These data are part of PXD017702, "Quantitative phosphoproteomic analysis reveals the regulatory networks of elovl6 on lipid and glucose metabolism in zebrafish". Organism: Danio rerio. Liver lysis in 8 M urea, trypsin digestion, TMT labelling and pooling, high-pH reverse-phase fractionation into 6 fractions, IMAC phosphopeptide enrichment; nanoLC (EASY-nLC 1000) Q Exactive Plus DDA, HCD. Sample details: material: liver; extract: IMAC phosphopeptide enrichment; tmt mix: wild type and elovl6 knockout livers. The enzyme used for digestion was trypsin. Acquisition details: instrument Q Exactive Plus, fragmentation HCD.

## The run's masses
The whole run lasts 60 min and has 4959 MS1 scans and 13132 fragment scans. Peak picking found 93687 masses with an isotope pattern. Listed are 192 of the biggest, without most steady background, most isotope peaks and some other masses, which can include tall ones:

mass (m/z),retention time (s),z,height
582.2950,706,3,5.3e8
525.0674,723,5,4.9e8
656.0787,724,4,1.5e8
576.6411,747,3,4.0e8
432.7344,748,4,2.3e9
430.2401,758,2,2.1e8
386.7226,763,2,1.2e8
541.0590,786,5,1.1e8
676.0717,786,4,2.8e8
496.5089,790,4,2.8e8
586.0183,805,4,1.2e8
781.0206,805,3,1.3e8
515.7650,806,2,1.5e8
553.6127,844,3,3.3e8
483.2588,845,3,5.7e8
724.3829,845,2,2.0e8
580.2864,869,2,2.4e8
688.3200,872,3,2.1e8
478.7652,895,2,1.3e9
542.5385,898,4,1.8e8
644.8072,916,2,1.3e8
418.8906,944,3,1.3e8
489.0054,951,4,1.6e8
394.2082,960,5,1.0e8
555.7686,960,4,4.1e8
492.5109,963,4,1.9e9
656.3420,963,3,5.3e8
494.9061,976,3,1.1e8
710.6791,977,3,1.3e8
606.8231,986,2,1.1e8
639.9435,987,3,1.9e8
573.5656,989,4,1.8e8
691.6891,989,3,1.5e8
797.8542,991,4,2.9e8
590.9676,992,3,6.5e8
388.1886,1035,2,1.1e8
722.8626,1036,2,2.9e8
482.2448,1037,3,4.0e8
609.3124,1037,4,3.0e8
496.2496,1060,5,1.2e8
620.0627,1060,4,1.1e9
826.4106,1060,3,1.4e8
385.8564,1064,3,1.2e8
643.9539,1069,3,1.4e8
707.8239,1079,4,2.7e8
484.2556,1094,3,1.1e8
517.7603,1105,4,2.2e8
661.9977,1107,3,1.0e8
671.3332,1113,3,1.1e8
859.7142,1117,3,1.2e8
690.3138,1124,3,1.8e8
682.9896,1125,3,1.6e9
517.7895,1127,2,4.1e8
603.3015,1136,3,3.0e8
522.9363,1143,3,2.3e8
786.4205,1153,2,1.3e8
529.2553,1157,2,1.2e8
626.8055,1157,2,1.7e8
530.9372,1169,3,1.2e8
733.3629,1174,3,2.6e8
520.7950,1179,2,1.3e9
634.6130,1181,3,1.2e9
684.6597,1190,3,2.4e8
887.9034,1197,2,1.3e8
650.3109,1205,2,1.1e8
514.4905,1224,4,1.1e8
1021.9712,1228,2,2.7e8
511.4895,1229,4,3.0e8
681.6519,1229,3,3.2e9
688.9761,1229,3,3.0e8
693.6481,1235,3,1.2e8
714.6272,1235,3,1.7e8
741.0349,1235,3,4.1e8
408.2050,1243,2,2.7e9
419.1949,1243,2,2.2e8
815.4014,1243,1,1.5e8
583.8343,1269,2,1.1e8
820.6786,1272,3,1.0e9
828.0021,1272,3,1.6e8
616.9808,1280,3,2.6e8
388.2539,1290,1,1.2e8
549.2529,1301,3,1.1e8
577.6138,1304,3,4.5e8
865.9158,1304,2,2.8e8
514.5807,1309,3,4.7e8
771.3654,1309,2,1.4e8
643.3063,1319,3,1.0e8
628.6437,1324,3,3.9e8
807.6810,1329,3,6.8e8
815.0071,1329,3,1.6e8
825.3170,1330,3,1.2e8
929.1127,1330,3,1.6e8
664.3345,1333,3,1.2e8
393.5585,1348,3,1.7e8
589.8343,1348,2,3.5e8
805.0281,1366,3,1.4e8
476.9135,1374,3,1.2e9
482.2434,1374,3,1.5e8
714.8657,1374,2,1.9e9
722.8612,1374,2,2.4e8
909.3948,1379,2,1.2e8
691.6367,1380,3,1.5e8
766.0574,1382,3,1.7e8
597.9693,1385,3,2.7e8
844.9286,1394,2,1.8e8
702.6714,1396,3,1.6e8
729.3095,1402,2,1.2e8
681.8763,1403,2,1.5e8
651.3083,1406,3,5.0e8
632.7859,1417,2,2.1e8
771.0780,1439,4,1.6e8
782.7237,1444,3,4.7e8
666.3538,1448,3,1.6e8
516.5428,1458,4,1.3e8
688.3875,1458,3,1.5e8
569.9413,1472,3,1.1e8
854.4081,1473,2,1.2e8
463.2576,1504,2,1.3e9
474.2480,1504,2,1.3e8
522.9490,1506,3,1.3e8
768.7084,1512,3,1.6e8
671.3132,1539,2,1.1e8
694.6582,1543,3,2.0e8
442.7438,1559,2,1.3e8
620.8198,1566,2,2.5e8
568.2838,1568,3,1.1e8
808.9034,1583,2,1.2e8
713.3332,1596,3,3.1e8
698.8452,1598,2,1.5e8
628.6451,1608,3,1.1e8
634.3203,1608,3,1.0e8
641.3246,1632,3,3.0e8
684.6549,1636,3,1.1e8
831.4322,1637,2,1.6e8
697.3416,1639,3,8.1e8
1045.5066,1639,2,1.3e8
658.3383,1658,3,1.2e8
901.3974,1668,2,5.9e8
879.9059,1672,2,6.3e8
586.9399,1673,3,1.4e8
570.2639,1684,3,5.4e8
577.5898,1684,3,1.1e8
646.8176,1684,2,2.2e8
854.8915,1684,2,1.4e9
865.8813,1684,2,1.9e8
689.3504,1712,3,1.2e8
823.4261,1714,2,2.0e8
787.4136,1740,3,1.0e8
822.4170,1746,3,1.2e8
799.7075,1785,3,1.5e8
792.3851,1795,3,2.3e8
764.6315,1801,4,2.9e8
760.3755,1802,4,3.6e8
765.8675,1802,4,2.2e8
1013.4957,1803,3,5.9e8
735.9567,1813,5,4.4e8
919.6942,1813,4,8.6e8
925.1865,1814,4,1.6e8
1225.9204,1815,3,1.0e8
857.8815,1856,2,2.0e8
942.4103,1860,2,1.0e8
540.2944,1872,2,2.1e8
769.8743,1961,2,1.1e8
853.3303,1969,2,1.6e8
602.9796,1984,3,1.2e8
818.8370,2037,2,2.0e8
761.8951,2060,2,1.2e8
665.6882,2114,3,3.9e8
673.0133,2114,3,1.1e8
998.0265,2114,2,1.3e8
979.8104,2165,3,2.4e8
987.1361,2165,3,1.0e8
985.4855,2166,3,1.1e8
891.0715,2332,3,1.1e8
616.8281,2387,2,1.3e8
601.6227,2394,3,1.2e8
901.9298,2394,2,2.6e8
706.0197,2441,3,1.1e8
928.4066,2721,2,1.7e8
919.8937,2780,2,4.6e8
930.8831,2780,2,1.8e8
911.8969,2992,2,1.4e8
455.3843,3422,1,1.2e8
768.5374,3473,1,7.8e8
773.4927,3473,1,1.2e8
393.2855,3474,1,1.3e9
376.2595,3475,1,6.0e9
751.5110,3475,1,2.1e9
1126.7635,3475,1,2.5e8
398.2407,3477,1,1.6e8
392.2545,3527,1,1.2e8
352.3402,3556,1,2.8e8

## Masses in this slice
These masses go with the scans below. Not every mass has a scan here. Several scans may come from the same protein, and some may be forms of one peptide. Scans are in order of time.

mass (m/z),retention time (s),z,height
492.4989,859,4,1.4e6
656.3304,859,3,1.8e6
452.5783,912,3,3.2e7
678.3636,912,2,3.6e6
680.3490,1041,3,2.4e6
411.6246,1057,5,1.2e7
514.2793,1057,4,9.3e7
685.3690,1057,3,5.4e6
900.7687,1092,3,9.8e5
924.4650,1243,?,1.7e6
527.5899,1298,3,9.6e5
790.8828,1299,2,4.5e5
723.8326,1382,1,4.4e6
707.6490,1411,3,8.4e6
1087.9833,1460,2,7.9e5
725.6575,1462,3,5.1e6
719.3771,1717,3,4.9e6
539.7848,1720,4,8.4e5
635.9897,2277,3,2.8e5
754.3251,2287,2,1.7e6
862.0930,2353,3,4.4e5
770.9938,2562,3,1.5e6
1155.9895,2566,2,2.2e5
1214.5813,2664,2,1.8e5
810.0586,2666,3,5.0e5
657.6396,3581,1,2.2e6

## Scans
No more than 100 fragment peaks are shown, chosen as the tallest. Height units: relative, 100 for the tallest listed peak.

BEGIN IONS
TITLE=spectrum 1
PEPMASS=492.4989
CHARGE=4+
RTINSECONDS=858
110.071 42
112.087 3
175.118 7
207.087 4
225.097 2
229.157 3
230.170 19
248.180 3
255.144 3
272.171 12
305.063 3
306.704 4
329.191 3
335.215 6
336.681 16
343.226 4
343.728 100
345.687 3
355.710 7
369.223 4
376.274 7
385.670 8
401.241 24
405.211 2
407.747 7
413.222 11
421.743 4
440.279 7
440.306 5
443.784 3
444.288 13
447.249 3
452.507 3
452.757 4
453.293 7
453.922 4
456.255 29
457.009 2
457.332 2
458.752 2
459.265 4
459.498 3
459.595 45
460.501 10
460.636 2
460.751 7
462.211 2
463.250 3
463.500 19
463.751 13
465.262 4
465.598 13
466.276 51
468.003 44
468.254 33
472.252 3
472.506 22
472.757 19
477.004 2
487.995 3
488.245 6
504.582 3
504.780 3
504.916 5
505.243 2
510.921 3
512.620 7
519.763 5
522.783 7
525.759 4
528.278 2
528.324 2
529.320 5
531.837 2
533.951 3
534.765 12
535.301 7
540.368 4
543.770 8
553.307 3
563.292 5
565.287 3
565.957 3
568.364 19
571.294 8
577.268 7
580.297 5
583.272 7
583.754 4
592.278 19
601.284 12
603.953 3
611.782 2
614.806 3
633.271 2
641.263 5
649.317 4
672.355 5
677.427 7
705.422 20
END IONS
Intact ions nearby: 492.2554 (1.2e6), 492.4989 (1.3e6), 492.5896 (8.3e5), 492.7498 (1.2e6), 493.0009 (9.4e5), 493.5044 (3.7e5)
Candidate: (tmt)-ARPSS(ph)DQDDGPRK(tmt)
Confidence: probable, 85%
Other possibilities: (tmt)-ARPS(ph)SDQDDGPRK(tmt), unlikely, 15%
Protein: Eukaryotic translation initiation factor 4B (eif4bb, F1Q8G3)
Assigned peaks, assuming the first:
- Imm-R-NH3, 112.09
- b2++, 229.16
- tag ion, 230.17
- y3-NH3++, 306.70
- y4-NH3++, 335.22
- y4++, 343.73
- b5-H3PO4++, 355.71
- y1, 376.27
- y5++, 401.24
- b6-H3PO4++, 413.22
- b2-NH3, 440.28
- y6++, 458.75
- b6++, 462.21
- precursor-H3PO4++++, 468.00
- precursor-H3PO4++++ M+1, 468.25
- precursor-H2O++++, 488.00
- precursor-NH3++++, 488.25
- y7++, 522.78
- b8-H3PO4++, 534.77
- y8-H2O++, 571.29
- y8++, 580.30
- b8++, 583.75
- b9-H3PO4++, 592.28
- y9-H3PO4++, 614.81
- b9++, 641.26

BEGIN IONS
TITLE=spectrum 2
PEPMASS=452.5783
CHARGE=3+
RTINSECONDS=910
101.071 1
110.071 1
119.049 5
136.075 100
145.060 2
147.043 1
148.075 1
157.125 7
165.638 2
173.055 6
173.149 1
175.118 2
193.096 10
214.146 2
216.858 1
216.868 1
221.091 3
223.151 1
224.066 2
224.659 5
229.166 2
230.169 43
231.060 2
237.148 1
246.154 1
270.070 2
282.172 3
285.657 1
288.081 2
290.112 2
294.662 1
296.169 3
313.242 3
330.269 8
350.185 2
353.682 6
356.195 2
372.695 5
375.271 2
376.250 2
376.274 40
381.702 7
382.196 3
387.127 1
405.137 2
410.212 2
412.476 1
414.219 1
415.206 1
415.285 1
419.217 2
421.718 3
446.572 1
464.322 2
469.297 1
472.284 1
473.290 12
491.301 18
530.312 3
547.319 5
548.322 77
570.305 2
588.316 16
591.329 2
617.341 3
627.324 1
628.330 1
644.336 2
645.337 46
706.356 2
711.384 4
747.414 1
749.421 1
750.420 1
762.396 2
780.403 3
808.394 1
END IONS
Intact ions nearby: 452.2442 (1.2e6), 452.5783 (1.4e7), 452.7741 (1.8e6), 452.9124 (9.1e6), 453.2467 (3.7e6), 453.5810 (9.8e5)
Candidate: K(tmt)DDGYGDK(tmt)
Confidence: probable, 85%
Other possibilities: other, unlikely, 15%
Protein: Eukaryotic translation initiation factor 4B (eif4bb, F1Q8G3)
Assigned peaks:
- Imm-Y, 136.08
- DG-CO internal, 145.06
- DG internal, 173.06
- GY-CO internal, 193.10
- GY internal, 221.09
- tag ion, 230.17
- DD internal, 231.06
- b2++, 237.15
- y2++, 246.15
- b3-H2O++, 285.66
- DDG internal, 288.08
- b3++, 294.66
- a1, 330.27
- y4++, 356.20
- y1, 376.27
- precursor-H2O+++, 446.57
- b2, 473.29
- y2, 491.30
- y3-H2O, 530.31
- y3, 548.32
- b3-H2O, 570.31
- b3, 588.32
- a4, 617.34
- b4-H2O, 627.32
- b4, 645.34
- y4, 711.38
- a5, 780.40
- b5, 808.39

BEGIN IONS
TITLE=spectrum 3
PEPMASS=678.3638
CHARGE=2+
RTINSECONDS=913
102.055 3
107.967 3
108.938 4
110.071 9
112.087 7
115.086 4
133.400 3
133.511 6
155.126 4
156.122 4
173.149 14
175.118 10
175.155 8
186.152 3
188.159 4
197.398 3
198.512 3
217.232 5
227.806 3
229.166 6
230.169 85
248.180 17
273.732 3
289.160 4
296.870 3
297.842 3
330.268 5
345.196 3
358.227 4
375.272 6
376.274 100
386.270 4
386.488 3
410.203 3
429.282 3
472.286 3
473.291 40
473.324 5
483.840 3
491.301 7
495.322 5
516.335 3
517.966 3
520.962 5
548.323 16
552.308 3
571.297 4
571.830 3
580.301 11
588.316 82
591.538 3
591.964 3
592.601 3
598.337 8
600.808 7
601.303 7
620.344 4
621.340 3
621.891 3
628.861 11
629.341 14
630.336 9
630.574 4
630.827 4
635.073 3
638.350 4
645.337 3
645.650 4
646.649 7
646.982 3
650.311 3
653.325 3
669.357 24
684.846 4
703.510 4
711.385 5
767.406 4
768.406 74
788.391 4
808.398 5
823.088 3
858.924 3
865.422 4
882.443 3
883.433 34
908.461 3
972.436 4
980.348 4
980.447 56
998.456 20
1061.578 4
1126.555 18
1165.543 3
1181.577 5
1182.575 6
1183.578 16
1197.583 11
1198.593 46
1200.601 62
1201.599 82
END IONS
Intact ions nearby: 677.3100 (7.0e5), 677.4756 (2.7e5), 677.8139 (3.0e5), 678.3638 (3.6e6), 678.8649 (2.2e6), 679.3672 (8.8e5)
Same neutral mass as scan 2, at another charge and at about the same time. Shared peaks include that scan's b2, b3, b4, b5, y1, y2, y3 and y4.
Candidate: K(tmt)DDGYGDK(tmt)
Confidence: probable, 85%
Other possibilities: (tmt)-KDDGYGDK(tmt), unlikely, 5%
Protein: Eukaryotic translation initiation factor 4B (eif4bb, F1Q8G3)
Assigned peaks, assuming the first:
- tag ion, 230.17
- a1, 330.27
- y1, 376.27
- b2, 473.29
- y2, 491.30
- y3, 548.32
- b3, 588.32
- b4, 645.34
- precursor-H2O++, 669.36
- y4, 711.39
- y5, 768.41
- b5, 808.40
- b6, 865.42
- y6, 883.43
- b7, 980.45
- y7, 998.46

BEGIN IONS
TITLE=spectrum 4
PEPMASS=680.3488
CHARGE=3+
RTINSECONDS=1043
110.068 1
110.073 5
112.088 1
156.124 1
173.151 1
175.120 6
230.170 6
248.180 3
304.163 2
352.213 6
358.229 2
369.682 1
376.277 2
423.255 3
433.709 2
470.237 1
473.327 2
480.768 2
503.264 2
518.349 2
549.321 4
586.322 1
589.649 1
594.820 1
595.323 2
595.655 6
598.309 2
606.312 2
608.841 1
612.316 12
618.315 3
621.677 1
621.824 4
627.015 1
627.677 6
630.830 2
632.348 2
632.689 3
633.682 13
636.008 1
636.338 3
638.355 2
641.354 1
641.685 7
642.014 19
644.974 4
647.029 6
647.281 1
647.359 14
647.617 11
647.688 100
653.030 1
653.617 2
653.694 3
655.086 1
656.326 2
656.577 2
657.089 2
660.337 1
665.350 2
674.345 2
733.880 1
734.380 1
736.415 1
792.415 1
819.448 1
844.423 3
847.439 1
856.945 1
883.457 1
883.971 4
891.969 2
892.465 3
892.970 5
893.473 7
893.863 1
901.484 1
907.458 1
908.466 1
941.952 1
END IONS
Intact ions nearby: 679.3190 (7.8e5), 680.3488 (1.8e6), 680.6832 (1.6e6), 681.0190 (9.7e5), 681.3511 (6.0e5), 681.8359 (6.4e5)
Candidate: (tmt)-QLEEDK(tmt)NRPS(ph)ER
Confidence: probable, 90%
Protein: Eukaryotic translation initiation factor 4B (eif4bb, F1Q8G3)
Assigned peaks:
- Imm-R-NH3, 112.09
- y1, 175.12
- tag ion, 230.17
- y2, 304.16
- b1, 358.23
- y4-H3PO4, 470.24
- y7-H3PO4++, 549.32
- y7++, 598.31
- precursor-H3PO4+++, 647.69
- precursor-H2O+++, 674.35
- b8++, 736.42
- y11-H3PO4++, 792.42
- b10-H3PO4++, 819.45
- b5, 844.42
- b11-H3PO4++, 883.97

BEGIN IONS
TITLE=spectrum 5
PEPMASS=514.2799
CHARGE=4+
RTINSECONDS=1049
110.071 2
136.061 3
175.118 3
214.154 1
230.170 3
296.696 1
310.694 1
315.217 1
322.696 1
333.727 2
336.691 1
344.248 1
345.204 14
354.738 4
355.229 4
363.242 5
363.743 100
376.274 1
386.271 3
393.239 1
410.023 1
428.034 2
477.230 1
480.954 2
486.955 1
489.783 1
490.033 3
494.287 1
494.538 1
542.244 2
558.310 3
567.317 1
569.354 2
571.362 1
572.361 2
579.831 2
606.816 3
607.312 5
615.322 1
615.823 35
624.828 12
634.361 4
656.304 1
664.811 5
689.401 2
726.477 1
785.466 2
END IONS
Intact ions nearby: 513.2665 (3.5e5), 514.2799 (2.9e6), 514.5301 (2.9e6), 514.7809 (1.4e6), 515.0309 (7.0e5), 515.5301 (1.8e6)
Candidate: (tmt)-RPHS(ph)PSLEDPPK(tmt)R
Confidence: confident, 98%
Protein: polynucleotide adenylyltransferase (papolg, Q6PGV5)
Assigned peaks:
- Imm-H, 110.07
- y1, 175.12
- tag ion, 230.17
- b3++, 310.69
- y3++, 315.22
- b4-H3PO4++, 345.20
- y4-NH3++, 355.23
- y4++, 363.74
- b1, 386.27
- b6-H2O++, 477.23
- precursor-H3PO4++++, 489.78
- precursor-H3PO4++++ M+1, 490.03
- PSLED internal, 542.24
- b8-H3PO4++, 558.31
- b9-H3PO4++, 615.82
- y9++, 634.36
- b9-NH3++, 656.30
- b9++, 664.81
- b4-H3PO4, 689.40
- y4, 726.48

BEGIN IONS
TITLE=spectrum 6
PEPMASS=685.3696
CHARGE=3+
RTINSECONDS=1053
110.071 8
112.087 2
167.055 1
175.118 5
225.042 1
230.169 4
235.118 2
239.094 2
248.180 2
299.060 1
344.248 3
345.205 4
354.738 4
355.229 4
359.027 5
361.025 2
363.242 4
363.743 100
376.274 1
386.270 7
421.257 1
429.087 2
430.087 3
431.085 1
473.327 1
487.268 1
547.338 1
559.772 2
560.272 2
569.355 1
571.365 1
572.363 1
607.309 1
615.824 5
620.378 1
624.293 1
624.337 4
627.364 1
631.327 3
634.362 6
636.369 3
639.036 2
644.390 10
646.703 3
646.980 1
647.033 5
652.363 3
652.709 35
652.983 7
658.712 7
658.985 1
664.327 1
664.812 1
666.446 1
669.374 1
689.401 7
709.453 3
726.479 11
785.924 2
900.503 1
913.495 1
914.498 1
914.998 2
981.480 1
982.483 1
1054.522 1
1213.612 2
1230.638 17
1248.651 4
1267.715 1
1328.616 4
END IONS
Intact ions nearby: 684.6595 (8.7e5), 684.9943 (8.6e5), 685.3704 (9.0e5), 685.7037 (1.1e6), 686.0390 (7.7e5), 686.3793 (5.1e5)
The same neutral mass as scan 5, at another charge and at about the same time. The peaks in common include that scan's b1, b9++, y1, y4, y4++ and y9++.
Candidate: (tmt)-RPHS(ph)PSLEDPPK(tmt)R
Confidence: confident, 99%
Protein: polynucleotide adenylyltransferase (papolg, Q6PGV5)
Assigned peaks:
- Imm-H, 110.07
- Imm-R-NH3, 112.09
- y1, 175.12
- tag ion, 230.17
- PH internal, 235.12
- b4-H3PO4++, 345.21
- y4-NH3++, 355.23
- y4++, 363.74
- b1, 386.27
- y5++, 421.26
- b9-H3PO4++, 615.82
- b3, 620.38
- y9++, 634.36
- precursor-H3PO4+++, 652.71
- b9++, 664.81
- b4-H3PO4, 689.40
- y4-NH3, 709.45
- y4, 726.48
- y12-H3PO4++, 785.92
- b9-H3PO4, 1230.64
- y9, 1267.72
- b9, 1328.62

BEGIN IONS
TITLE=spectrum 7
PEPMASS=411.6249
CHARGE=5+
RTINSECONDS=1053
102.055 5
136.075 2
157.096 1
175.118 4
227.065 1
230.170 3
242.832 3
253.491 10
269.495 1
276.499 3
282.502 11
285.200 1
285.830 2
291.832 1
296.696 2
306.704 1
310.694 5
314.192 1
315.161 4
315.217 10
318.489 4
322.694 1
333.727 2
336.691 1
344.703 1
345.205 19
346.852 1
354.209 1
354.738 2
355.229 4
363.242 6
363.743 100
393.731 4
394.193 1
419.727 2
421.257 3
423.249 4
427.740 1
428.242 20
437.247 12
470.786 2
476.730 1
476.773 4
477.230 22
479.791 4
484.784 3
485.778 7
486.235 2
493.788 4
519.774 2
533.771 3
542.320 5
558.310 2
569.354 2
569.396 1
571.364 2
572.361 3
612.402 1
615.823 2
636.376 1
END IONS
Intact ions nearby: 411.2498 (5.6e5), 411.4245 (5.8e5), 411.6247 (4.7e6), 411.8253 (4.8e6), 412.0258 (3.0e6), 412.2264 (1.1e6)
The same neutral mass as scan 6, in a different charge state and at about the same time. Shared peaks include scan 6's y1, y4++ and y5++.
Candidate: (tmt)-RPHS(ph)PSLEDPPK(tmt)R
Confidence: confident, 99%
Protein: polynucleotide adenylyltransferase (papolg, Q6PGV5)
Assigned peaks:
- Imm-E, 102.06
- y1, 175.12
- tag ion, 230.17
- y4+++, 242.83
- y3-NH3++, 306.70
- b3++, 310.69
- y11^5, 315.16
- y3++, 315.22
- b4-H3PO4++, 345.21
- y4-NH3++, 355.23
- y4++, 363.74
- b5-H3PO4++, 393.73
- b4++, 394.19
- y5++, 421.26
- b6-H3PO4++, 437.25
- y6-H2O++, 476.77
- b6-H2O++, 477.23
- y6++, 485.78
- b6++, 486.24
- b7-H3PO4++, 493.79
- b7-H2O++, 533.77
- y7++, 542.32
- b8-H3PO4++, 558.31
- y3-NH3, 612.40
- b9-H3PO4++, 615.82

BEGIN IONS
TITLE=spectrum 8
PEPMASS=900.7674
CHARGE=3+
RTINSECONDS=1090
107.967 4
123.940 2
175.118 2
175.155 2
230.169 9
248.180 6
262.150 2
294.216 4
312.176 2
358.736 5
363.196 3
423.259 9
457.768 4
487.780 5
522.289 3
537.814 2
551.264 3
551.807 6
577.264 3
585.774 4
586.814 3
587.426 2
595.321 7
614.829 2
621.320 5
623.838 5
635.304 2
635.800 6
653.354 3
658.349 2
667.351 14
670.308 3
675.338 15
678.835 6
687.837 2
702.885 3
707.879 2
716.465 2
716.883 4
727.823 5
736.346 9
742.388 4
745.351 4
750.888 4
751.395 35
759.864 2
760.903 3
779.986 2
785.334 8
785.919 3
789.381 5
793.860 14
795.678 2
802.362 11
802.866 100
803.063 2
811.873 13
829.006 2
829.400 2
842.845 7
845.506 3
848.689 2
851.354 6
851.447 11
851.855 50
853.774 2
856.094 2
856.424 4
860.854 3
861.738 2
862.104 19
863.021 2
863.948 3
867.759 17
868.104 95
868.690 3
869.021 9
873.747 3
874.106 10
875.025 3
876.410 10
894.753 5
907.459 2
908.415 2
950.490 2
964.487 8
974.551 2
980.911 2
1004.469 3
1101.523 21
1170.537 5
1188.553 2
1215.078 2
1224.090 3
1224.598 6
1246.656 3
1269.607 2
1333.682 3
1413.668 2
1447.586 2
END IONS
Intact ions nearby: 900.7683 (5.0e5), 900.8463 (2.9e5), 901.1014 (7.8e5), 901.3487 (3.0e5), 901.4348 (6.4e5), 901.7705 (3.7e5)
Candidate: (tmt)-K(tmt)EEEQSGSVS(ph)PQSNPTNTSR
Confidence: confident, 99%
Protein: Eukaryotic translation initiation factor 4B (eif4bb, F1Q8G3)
Assigned peaks:
- y1, 175.12
- tag ion, 230.17
- y2, 262.15
- b1++, 294.22
- b2++, 358.74
- y3, 363.20
- b3++, 423.26
- b4++, 487.78
- y10++, 551.26
- b5++, 551.81
- y11-H3PO4++, 585.77
- b6-NH3++, 586.81
- b1, 587.43
- b6++, 595.32
- b7-H2O++, 614.83
- b7++, 623.84
- y12-H3PO4++, 635.30
- b8-H2O++, 658.35
- b8++, 667.35
- y6, 675.34
- b9-H2O++, 707.88
- b2, 716.47
- b9++, 716.88
- b10-H3PO4++, 751.40
- y7, 789.38
- b3, 845.51
- b12-H3PO4++, 863.95
- precursor-H3PO4+++, 868.10
- y8, 876.41
- precursor-H2O+++, 894.75
- b13-H3PO4++, 907.46
- b14-H3PO4++, 964.49
- b4, 974.55
- y9, 1004.47
- y10, 1101.52
- y11-H3PO4, 1170.54
- b7, 1246.66
- y12-H3PO4, 1269.61
- b8, 1333.68
- y14-H3PO4, 1413.67

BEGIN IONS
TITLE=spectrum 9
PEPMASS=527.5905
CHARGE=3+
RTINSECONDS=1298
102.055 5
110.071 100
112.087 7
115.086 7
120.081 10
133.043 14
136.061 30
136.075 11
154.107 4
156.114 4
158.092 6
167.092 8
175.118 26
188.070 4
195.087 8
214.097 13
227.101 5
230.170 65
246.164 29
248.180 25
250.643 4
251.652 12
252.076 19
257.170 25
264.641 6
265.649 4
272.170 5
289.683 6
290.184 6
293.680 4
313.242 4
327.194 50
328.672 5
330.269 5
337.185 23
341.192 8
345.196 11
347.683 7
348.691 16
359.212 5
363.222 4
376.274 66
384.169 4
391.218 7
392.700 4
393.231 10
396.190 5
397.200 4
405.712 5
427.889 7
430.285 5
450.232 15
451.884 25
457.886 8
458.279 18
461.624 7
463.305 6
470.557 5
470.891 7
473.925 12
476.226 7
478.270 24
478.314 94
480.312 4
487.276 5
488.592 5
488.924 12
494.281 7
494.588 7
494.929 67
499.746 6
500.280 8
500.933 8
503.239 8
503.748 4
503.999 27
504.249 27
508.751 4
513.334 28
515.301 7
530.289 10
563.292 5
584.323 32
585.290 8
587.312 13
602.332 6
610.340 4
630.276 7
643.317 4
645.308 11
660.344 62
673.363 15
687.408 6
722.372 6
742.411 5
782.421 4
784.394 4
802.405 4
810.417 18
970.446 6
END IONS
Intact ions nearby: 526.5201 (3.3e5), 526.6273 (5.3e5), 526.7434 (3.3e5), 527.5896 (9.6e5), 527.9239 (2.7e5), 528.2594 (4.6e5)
Candidate: (tmt)-DLGS(ph)PEC(cam)HK(tmt)
Confidence: confident, 99%
Protein: Phosphoinositide phospholipase C (plce1, A0A8M9PWG9)
Assigned peaks:
- Imm-E, 102.06
- Imm-H, 110.07
- Imm-C(cam), 133.04
- tag ion, 230.17
- y2++, 257.17
- y3-NH3++, 328.67
- y3++, 337.19
- b1, 345.20
- y1, 376.27
- y4-H2O++, 392.70
- a2, 430.29
- y5++, 450.23
- b2, 458.28
- precursor-H3PO4+++, 494.93
- y2, 513.33
- b3, 515.30
- b4-H3PO4, 584.32
- y3, 673.36
- y4-H2O, 784.39
- y4, 802.41
- b6-H3PO4, 810.42
- b7-H3PO4, 970.45

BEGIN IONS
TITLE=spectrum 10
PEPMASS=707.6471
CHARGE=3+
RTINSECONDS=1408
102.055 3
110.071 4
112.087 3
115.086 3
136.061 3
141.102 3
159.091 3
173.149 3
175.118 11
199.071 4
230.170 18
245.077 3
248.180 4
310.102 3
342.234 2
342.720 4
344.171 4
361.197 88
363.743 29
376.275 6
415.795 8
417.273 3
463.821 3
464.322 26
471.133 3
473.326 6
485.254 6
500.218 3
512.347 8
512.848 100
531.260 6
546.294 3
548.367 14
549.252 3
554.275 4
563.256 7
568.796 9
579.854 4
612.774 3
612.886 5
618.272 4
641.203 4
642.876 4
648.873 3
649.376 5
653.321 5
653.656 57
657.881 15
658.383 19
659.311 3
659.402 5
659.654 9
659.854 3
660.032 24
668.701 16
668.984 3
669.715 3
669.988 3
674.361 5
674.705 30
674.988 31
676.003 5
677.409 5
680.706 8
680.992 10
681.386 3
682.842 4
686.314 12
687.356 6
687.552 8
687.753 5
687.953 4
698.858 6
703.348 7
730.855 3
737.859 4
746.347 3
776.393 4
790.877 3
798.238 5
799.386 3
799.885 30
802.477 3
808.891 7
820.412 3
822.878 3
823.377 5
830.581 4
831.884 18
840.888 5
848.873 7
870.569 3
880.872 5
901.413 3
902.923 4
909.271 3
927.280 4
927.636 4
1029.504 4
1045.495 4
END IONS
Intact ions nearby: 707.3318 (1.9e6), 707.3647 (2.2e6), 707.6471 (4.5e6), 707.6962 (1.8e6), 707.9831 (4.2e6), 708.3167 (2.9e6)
Candidate: (tmt)-GM(ox)DS(ph)GPDK(tmt)TDSDWR
Confidence: probable, 95%
Protein: Eukaryotic translation initiation factor 4B (eif4bb, F1Q8G3)
Assigned peaks:
- Imm-R-NH3, 112.09
- Imm-W, 159.09
- y1, 175.12
- tag ion, 230.17
- y2-NH3, 344.17
- y2, 361.20
- b3-CH4SO, 485.25
- b3, 549.25
- y4, 563.26
- y7++, 568.80
- b4-H3PO4, 618.27
- precursor-H3PO4+++, 674.99
- precursor-CH4SO+++, 686.31
- y10++, 703.35
- b10-H3PO4++, 730.86
- y11-H3PO4++, 737.86
- b12-H3PO4++, 831.88
- b12++, 880.87

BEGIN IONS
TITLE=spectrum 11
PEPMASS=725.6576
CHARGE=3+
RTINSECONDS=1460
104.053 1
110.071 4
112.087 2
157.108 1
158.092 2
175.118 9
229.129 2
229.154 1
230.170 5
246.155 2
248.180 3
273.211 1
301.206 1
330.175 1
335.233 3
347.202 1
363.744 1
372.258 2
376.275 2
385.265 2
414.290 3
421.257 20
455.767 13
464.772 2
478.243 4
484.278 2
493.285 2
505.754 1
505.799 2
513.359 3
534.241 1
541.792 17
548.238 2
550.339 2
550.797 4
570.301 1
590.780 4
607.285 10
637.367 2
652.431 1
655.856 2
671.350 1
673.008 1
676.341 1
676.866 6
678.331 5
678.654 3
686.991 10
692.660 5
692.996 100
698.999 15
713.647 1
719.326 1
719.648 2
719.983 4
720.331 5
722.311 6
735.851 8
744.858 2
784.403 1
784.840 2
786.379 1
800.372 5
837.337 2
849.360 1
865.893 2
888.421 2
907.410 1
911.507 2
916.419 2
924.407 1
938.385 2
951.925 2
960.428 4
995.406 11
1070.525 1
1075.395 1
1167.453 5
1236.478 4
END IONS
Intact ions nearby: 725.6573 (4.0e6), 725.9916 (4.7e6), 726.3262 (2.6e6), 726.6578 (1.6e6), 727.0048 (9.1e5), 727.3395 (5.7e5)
Candidate: (tmt)-ALVRGDS(ph)GDGTDDEMTAR
Confidence: confident, 99%
Protein: Phosphoinositide phospholipase C (plce1, A0A8M9PWG9)
Assigned peaks:
- Imm-M, 104.05
- Imm-R-NH3, 112.09
- y1-H2O, 157.11
- y1-NH3, 158.09
- y1, 175.12
- y2-NH3, 229.13
- tag ion, 230.17
- y2, 246.16
- a1, 273.21
- b1, 301.21
- y3-NH3, 330.18
- b4++, 335.23
- y3, 347.20
- b5++, 363.74
- b2, 414.29
- b6++, 421.26
- b7-H3PO4++, 455.77
- y4, 478.24
- b8-H3PO4++, 484.28
- b3, 513.36
- b9-H3PO4++, 541.79
- b10-H3PO4++, 570.30
- b9++, 590.78
- y5, 607.29
- b4-NH3, 652.43
- precursor-H3PO4+++, 693.00
- precursor-H2O+++, 719.65
- precursor-NH3+++, 719.98
- y6, 722.31
- b13-H3PO4++, 735.85
- b13++, 784.84
- b14-H3PO4++, 800.37
- y7, 837.34
- b14++, 849.36
- b15-H3PO4++, 865.89
- b16-H3PO4++, 916.42
- y8, 938.39
- y9, 995.41
- y11, 1167.45
- y12-H3PO4, 1236.48

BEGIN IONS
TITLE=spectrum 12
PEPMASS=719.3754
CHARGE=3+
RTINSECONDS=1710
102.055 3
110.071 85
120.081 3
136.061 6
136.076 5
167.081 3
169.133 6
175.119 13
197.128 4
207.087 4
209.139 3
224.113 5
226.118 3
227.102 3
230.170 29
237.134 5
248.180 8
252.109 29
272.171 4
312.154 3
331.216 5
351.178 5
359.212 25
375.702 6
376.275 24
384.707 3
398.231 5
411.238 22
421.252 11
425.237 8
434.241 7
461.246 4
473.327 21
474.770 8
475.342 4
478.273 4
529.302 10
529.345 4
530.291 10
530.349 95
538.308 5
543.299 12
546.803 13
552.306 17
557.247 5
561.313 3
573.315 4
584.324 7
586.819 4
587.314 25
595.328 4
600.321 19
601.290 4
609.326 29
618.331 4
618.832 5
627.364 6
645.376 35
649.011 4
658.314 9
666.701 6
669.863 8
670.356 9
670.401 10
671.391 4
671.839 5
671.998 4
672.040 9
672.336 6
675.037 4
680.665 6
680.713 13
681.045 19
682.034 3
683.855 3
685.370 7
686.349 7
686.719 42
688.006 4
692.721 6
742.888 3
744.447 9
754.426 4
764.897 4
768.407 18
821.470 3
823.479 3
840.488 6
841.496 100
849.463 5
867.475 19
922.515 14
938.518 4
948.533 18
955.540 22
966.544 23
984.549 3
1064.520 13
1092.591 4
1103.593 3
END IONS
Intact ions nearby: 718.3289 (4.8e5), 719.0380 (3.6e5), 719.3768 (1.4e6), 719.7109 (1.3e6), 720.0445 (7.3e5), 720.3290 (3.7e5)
Candidate: (tmt)-EPQTT(ph)VVHNPVDGPK(tmt)
Confidence: probable, 95%
Protein: calcium/calmodulin-dependent protein kinase (camk2g1, A0A8M2B379)
Assigned peaks:
- Imm-E, 102.06
- Imm-H, 110.07
- PV-CO internal, 169.13
- PV internal, 197.13
- VH-CO internal, 209.14
- HN-CO internal, 224.11
- PQ internal, 226.12
- tag ion, 230.17
- VH internal, 237.13
- HN internal, 252.11
- PVD internal, 312.15
- a1, 331.22
- VHN internal, 351.18
- b1, 359.21
- y1, 376.28
- y6++, 421.25
- y2, 473.33
- y7++, 478.27
- y3, 530.35
- y8++, 546.80
- b8-H3PO4++, 552.31
- b3, 584.32
- b8++, 601.29
- b9-H3PO4++, 609.33
- y4-H2O, 627.36
- y4, 645.38
- b9++, 658.31
- b4, 685.37
- precursor-H3PO4+++, 686.72
- y5, 744.45
- b12-H3PO4++, 764.90
- b5-H3PO4, 768.41
- y6-H2O, 823.48
- y6, 841.50
- b6-H3PO4, 867.48
- y7-NH3, 938.52
- y7, 955.54
- b7-H3PO4, 966.54
- b7, 1064.52
- y8, 1092.59
- b8-H3PO4, 1103.59

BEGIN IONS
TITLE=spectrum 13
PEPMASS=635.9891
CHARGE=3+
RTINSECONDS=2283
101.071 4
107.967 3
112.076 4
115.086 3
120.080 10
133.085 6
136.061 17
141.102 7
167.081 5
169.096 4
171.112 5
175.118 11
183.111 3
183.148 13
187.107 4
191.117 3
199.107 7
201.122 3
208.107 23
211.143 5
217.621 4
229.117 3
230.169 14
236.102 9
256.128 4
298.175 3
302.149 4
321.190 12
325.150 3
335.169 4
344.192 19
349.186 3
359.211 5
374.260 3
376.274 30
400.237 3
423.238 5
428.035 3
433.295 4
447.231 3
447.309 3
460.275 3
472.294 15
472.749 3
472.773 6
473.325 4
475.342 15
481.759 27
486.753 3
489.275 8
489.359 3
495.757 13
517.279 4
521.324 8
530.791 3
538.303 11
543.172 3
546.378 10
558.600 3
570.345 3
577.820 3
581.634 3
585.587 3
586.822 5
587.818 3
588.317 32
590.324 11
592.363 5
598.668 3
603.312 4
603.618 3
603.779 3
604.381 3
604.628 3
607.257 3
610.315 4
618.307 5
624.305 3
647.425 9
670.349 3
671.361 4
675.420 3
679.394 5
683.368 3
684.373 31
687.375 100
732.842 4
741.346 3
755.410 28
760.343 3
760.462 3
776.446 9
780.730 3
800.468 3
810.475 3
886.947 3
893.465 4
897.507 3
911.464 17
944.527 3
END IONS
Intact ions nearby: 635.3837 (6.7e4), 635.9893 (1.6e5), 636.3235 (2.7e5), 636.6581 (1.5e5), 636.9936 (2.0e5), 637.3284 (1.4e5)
Candidate: (tmt)-ELPDASS(ph)PIPTSNLR
Confidence: probable, 85%
Other possibilities: (tmt)-ELPDAS(ph)SPIPTSNLR, unlikely, 15%
Protein: polynucleotide adenylyltransferase (papolg, Q6PGV5)
Assigned peaks, assuming the first:
- y1, 175.12
- tag ion, 230.17
- y6++, 344.19
- b1, 359.21
- b2, 472.29
- y4, 489.28
- y5, 590.32
- PIPTSN internal, 610.32
- y6-NH3, 670.35
- b4, 684.37
- y6, 687.38
- b5, 755.41
- y8, 897.51
- b7-H3PO4, 911.46

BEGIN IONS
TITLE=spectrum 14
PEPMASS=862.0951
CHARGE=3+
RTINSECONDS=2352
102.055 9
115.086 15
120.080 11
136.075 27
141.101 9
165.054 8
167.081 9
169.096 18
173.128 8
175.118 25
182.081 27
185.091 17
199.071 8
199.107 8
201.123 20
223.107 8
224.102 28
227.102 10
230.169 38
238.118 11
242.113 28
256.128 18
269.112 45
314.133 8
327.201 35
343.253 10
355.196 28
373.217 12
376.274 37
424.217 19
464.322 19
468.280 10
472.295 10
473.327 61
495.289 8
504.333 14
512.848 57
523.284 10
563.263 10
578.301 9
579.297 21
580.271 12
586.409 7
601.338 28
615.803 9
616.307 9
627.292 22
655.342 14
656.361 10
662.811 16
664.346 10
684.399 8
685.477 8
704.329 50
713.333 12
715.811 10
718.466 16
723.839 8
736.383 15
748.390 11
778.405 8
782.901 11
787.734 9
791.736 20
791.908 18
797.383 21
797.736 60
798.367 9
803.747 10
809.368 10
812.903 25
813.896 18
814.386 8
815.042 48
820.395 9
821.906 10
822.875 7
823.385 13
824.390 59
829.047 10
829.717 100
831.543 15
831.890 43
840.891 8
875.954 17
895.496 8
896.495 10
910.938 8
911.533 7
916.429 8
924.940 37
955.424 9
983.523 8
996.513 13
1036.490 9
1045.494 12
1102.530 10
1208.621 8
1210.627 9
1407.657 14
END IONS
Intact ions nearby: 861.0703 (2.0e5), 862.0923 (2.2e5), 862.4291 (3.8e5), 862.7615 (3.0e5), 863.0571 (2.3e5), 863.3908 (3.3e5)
Candidate: (tmt)-RSNSS(ph)GNLQATPASPAPSGIISY
Confidence: possible, 55%
Other possibilities: (tmt)-RSNS(ph)SGNLQATPASPAPSGIISY, unlikely, 30%; (tmt)-RS(ph)NSSGNLQATPASPAPSGIISY, unlikely, 5%
Protein: Serine/threonine-protein kinase tousled-like 1-B (tlk1b, Q90ZY6)
Assigned peaks, assuming the first:
- Imm-Y, 136.08
- y1, 182.08
- PSG-H2O internal, 224.10
- tag ion, 230.17
- PAS-H2O internal, 238.12
- PSG internal, 242.11
- PAS internal, 256.13
- y2, 269.11
- PSGI internal, 355.20
- PASPA internal, 424.22
- PSGII internal, 468.28
- PAPSGI internal, 523.28
- b8++, 563.26
- b9-H3PO4++, 578.30
- b9++, 627.29
- b4-H2O, 656.36
- b10++, 662.81
- b11-H3PO4++, 664.35
- b11-H2O++, 704.33
- b11++, 713.33
- y7, 736.38
- b13-H3PO4++, 748.39
- b14-H3PO4++, 791.91
- b13++, 797.38
- b14-H2O++, 831.89
- b14++, 840.89
- b16-H3PO4++, 875.95
- b16-NH3++, 916.43
- b16++, 924.94
- b19-H3PO4++, 996.51
- b19-H2O++, 1036.49
- b19++, 1045.49
- b11-H2O, 1407.66

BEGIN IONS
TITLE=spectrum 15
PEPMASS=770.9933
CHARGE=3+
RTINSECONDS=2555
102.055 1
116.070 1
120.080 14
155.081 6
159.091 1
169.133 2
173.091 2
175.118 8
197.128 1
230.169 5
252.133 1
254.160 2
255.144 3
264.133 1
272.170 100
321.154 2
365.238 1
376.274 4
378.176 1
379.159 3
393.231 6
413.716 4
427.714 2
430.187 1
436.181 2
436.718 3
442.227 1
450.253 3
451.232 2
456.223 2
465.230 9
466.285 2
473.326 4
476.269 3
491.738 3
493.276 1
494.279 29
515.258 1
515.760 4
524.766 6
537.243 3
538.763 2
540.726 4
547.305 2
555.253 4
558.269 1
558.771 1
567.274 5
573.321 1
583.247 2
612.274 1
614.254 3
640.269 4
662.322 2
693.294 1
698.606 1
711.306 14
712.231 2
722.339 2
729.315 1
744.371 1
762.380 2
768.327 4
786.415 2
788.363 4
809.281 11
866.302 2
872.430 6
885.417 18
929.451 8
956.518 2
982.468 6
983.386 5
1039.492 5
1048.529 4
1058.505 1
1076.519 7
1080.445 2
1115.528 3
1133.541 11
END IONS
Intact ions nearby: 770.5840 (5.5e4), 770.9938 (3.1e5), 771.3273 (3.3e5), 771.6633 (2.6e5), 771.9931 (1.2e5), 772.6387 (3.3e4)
Candidate: (tmt)-YTPPS(ph)N(deam)GFGPPGS(ph)FQDPR
Confidence: probable, 90%
Protein: Occludin (si:ch73-61d6.3, A0A8M1PUX9)
Assigned peaks:
- Imm-F, 120.08
- GP internal, 155.08
- y1, 175.12
- tag ion, 230.17
- GPP internal, 252.13
- y2-H2O, 254.16
- y2-NH3, 255.14
- y2, 272.17
- a1, 365.24
- b1, 393.23
- a2, 466.29
- b2-H2O, 476.27
- y9-H3PO4++, 491.74
- b2, 494.28
- y4, 515.26
- y9++, 540.73
- b3-H2O, 573.32
- y5, 662.32
- PGS(ph)FQD internal, 712.23
- y7-H3PO4, 788.36
- b6-H3PO4, 872.43
- y8-H3PO4, 885.42
- b7-H3PO4, 929.45
- y9-H3PO4, 982.47
- y8, 983.39
- y10-H3PO4, 1039.49
- b8-H3PO4, 1076.52
- y9, 1080.45
- b9-H3PO4, 1133.54

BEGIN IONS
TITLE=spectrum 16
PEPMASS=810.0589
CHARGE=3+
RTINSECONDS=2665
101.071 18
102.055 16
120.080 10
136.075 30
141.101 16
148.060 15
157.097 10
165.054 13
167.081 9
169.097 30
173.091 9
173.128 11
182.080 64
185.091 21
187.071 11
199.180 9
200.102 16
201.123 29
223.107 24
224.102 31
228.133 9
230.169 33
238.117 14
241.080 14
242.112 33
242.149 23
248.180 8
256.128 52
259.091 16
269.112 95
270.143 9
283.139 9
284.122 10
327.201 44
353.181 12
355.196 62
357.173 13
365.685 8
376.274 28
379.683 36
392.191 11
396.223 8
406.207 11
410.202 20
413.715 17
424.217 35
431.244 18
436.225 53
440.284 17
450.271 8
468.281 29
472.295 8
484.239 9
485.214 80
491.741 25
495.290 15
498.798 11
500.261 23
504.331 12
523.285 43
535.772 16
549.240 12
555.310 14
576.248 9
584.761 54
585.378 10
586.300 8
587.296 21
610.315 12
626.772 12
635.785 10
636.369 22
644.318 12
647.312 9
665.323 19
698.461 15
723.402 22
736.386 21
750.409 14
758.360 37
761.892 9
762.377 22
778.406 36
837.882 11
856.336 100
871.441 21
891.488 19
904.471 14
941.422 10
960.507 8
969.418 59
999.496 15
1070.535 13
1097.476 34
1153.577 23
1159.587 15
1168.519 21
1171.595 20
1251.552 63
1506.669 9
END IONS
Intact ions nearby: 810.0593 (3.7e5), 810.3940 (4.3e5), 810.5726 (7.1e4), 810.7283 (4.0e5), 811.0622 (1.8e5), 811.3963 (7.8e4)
Candidate: (tmt)-SNS(ph)SGNLQATPASPAPSGIISY
Confidence: probable, 90%
Other possibilities: (tmt)-SNSS(ph)GNLQATPASPAPSGIISY, unlikely, 10%
Protein: Serine/threonine-protein kinase tousled-like 1-B (tlk1b, Q90ZY6)
Assigned peaks, assuming the first:
- Imm-Q, 101.07
- Imm-Y, 136.08
- y1, 182.08
- PSG-H2O internal, 224.10
- tag ion, 230.17
- PAS-H2O internal, 238.12
- PSG internal, 242.11
- PAS internal, 256.13
- y2, 269.11
- ATP internal, 270.14
- PASP internal, 353.18
- PSGI internal, 355.20
- TPAS internal, 357.17
- PAPSG internal, 410.20
- PASPA internal, 424.22
- b2, 431.24
- PSGII internal, 468.28
- b3-H3PO4, 500.26
- PAPSGI internal, 523.29
- PSGIIS internal, 555.31
- b4-H3PO4, 587.30
- b5-H3PO4, 644.32
- y7, 736.39
- b6-H3PO4, 758.36
- b6, 856.34
- b7-H3PO4, 871.44
- y9, 904.47
- a7, 941.42
- b7, 969.42
- b8-H3PO4, 999.50
- b9-H3PO4, 1070.54
- b8, 1097.48
- y12, 1159.59
- b9, 1168.52
- b10-H3PO4, 1171.60
- b10-H2O, 1251.55
- b13-H2O, 1506.67

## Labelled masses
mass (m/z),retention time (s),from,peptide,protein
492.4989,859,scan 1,(tmt)-ARPSS(ph)DQDDGPRK(tmt) (site uncertain),eif4bb
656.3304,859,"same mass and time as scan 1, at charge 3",(tmt)-ARPSS(ph)DQDDGPRK(tmt) (site uncertain),eif4bb
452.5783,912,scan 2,K(tmt)DDGYGDK(tmt),eif4bb
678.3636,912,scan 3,K(tmt)DDGYGDK(tmt) (site uncertain),eif4bb
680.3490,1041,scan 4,(tmt)-QLEEDK(tmt)NRPS(ph)ER,eif4bb
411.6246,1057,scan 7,(tmt)-RPHS(ph)PSLEDPPK(tmt)R,papolg
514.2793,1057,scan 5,(tmt)-RPHS(ph)PSLEDPPK(tmt)R,papolg
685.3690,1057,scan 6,(tmt)-RPHS(ph)PSLEDPPK(tmt)R,papolg
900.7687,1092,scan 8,(tmt)-K(tmt)EEEQSGSVS(ph)PQSNPTNTSR,eif4bb
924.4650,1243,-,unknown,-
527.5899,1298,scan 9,(tmt)-DLGS(ph)PEC(cam)HK(tmt),plce1
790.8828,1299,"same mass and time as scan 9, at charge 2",(tmt)-DLGS(ph)PEC(cam)HK(tmt),plce1
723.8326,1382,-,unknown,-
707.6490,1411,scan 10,(tmt)-GM(ox)DS(ph)GPDK(tmt)TDSDWR,eif4bb
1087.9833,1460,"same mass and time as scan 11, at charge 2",(tmt)-ALVRGDS(ph)GDGTDDEMTAR,plce1
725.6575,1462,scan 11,(tmt)-ALVRGDS(ph)GDGTDDEMTAR,plce1
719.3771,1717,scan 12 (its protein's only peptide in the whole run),(tmt)-EPQTT(ph)VVHNPVDGPK(tmt),camk2g1 (rests on one peptide)
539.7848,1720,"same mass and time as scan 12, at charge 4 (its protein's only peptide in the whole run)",(tmt)-EPQTT(ph)VVHNPVDGPK(tmt),camk2g1 (rests on one peptide)
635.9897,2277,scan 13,(tmt)-ELPDASS(ph)PIPTSNLR (site uncertain),papolg
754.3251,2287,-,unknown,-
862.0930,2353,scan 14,(tmt)-RSNSS(ph)GNLQATPASPAPSGIISY (site uncertain),tlk1b
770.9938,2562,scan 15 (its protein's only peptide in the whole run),(tmt)-YTPPS(ph)N(deam)GFGPPGS(ph)FQDPR,si:ch73-61d6.3 (rests on one peptide)
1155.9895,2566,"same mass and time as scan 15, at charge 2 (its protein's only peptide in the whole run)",(tmt)-YTPPS(ph)N(deam)GFGPPGS(ph)FQDPR,si:ch73-61d6.3 (rests on one peptide)
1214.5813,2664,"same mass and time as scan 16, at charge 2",(tmt)-SNS(ph)SGNLQATPASPAPSGIISY (site uncertain),tlk1b
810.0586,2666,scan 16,(tmt)-SNS(ph)SGNLQATPASPAPSGIISY (site uncertain),tlk1b
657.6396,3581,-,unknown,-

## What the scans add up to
- Scans 1, 2, 3, 4, 8 and 10: 5 peptides of Eukaryotic translation initiation factor 4B (eif4bb, F1Q8G3). These scans cover residues 196-229, 344-363 and 397-408 of its 632 residues.
- Scans 5, 6, 7 and 13: 2 peptides of polynucleotide adenylyltransferase (papolg, Q6PGV5). These scans cover residues 648-660 and 718-732 of its 744 residues.
- Scans 9 and 11: 2 peptides of Phosphoinositide phospholipase C (plce1, A0A8M9PWG9). These scans cover residues 511-519 and 1049-1066 of its 2289 residues.
- Scans 14 and 16: 2 peptides of Serine/threonine-protein kinase tousled-like 1-B (tlk1b, Q90ZY6). These scans cover residues 734-756 of its 756 residues.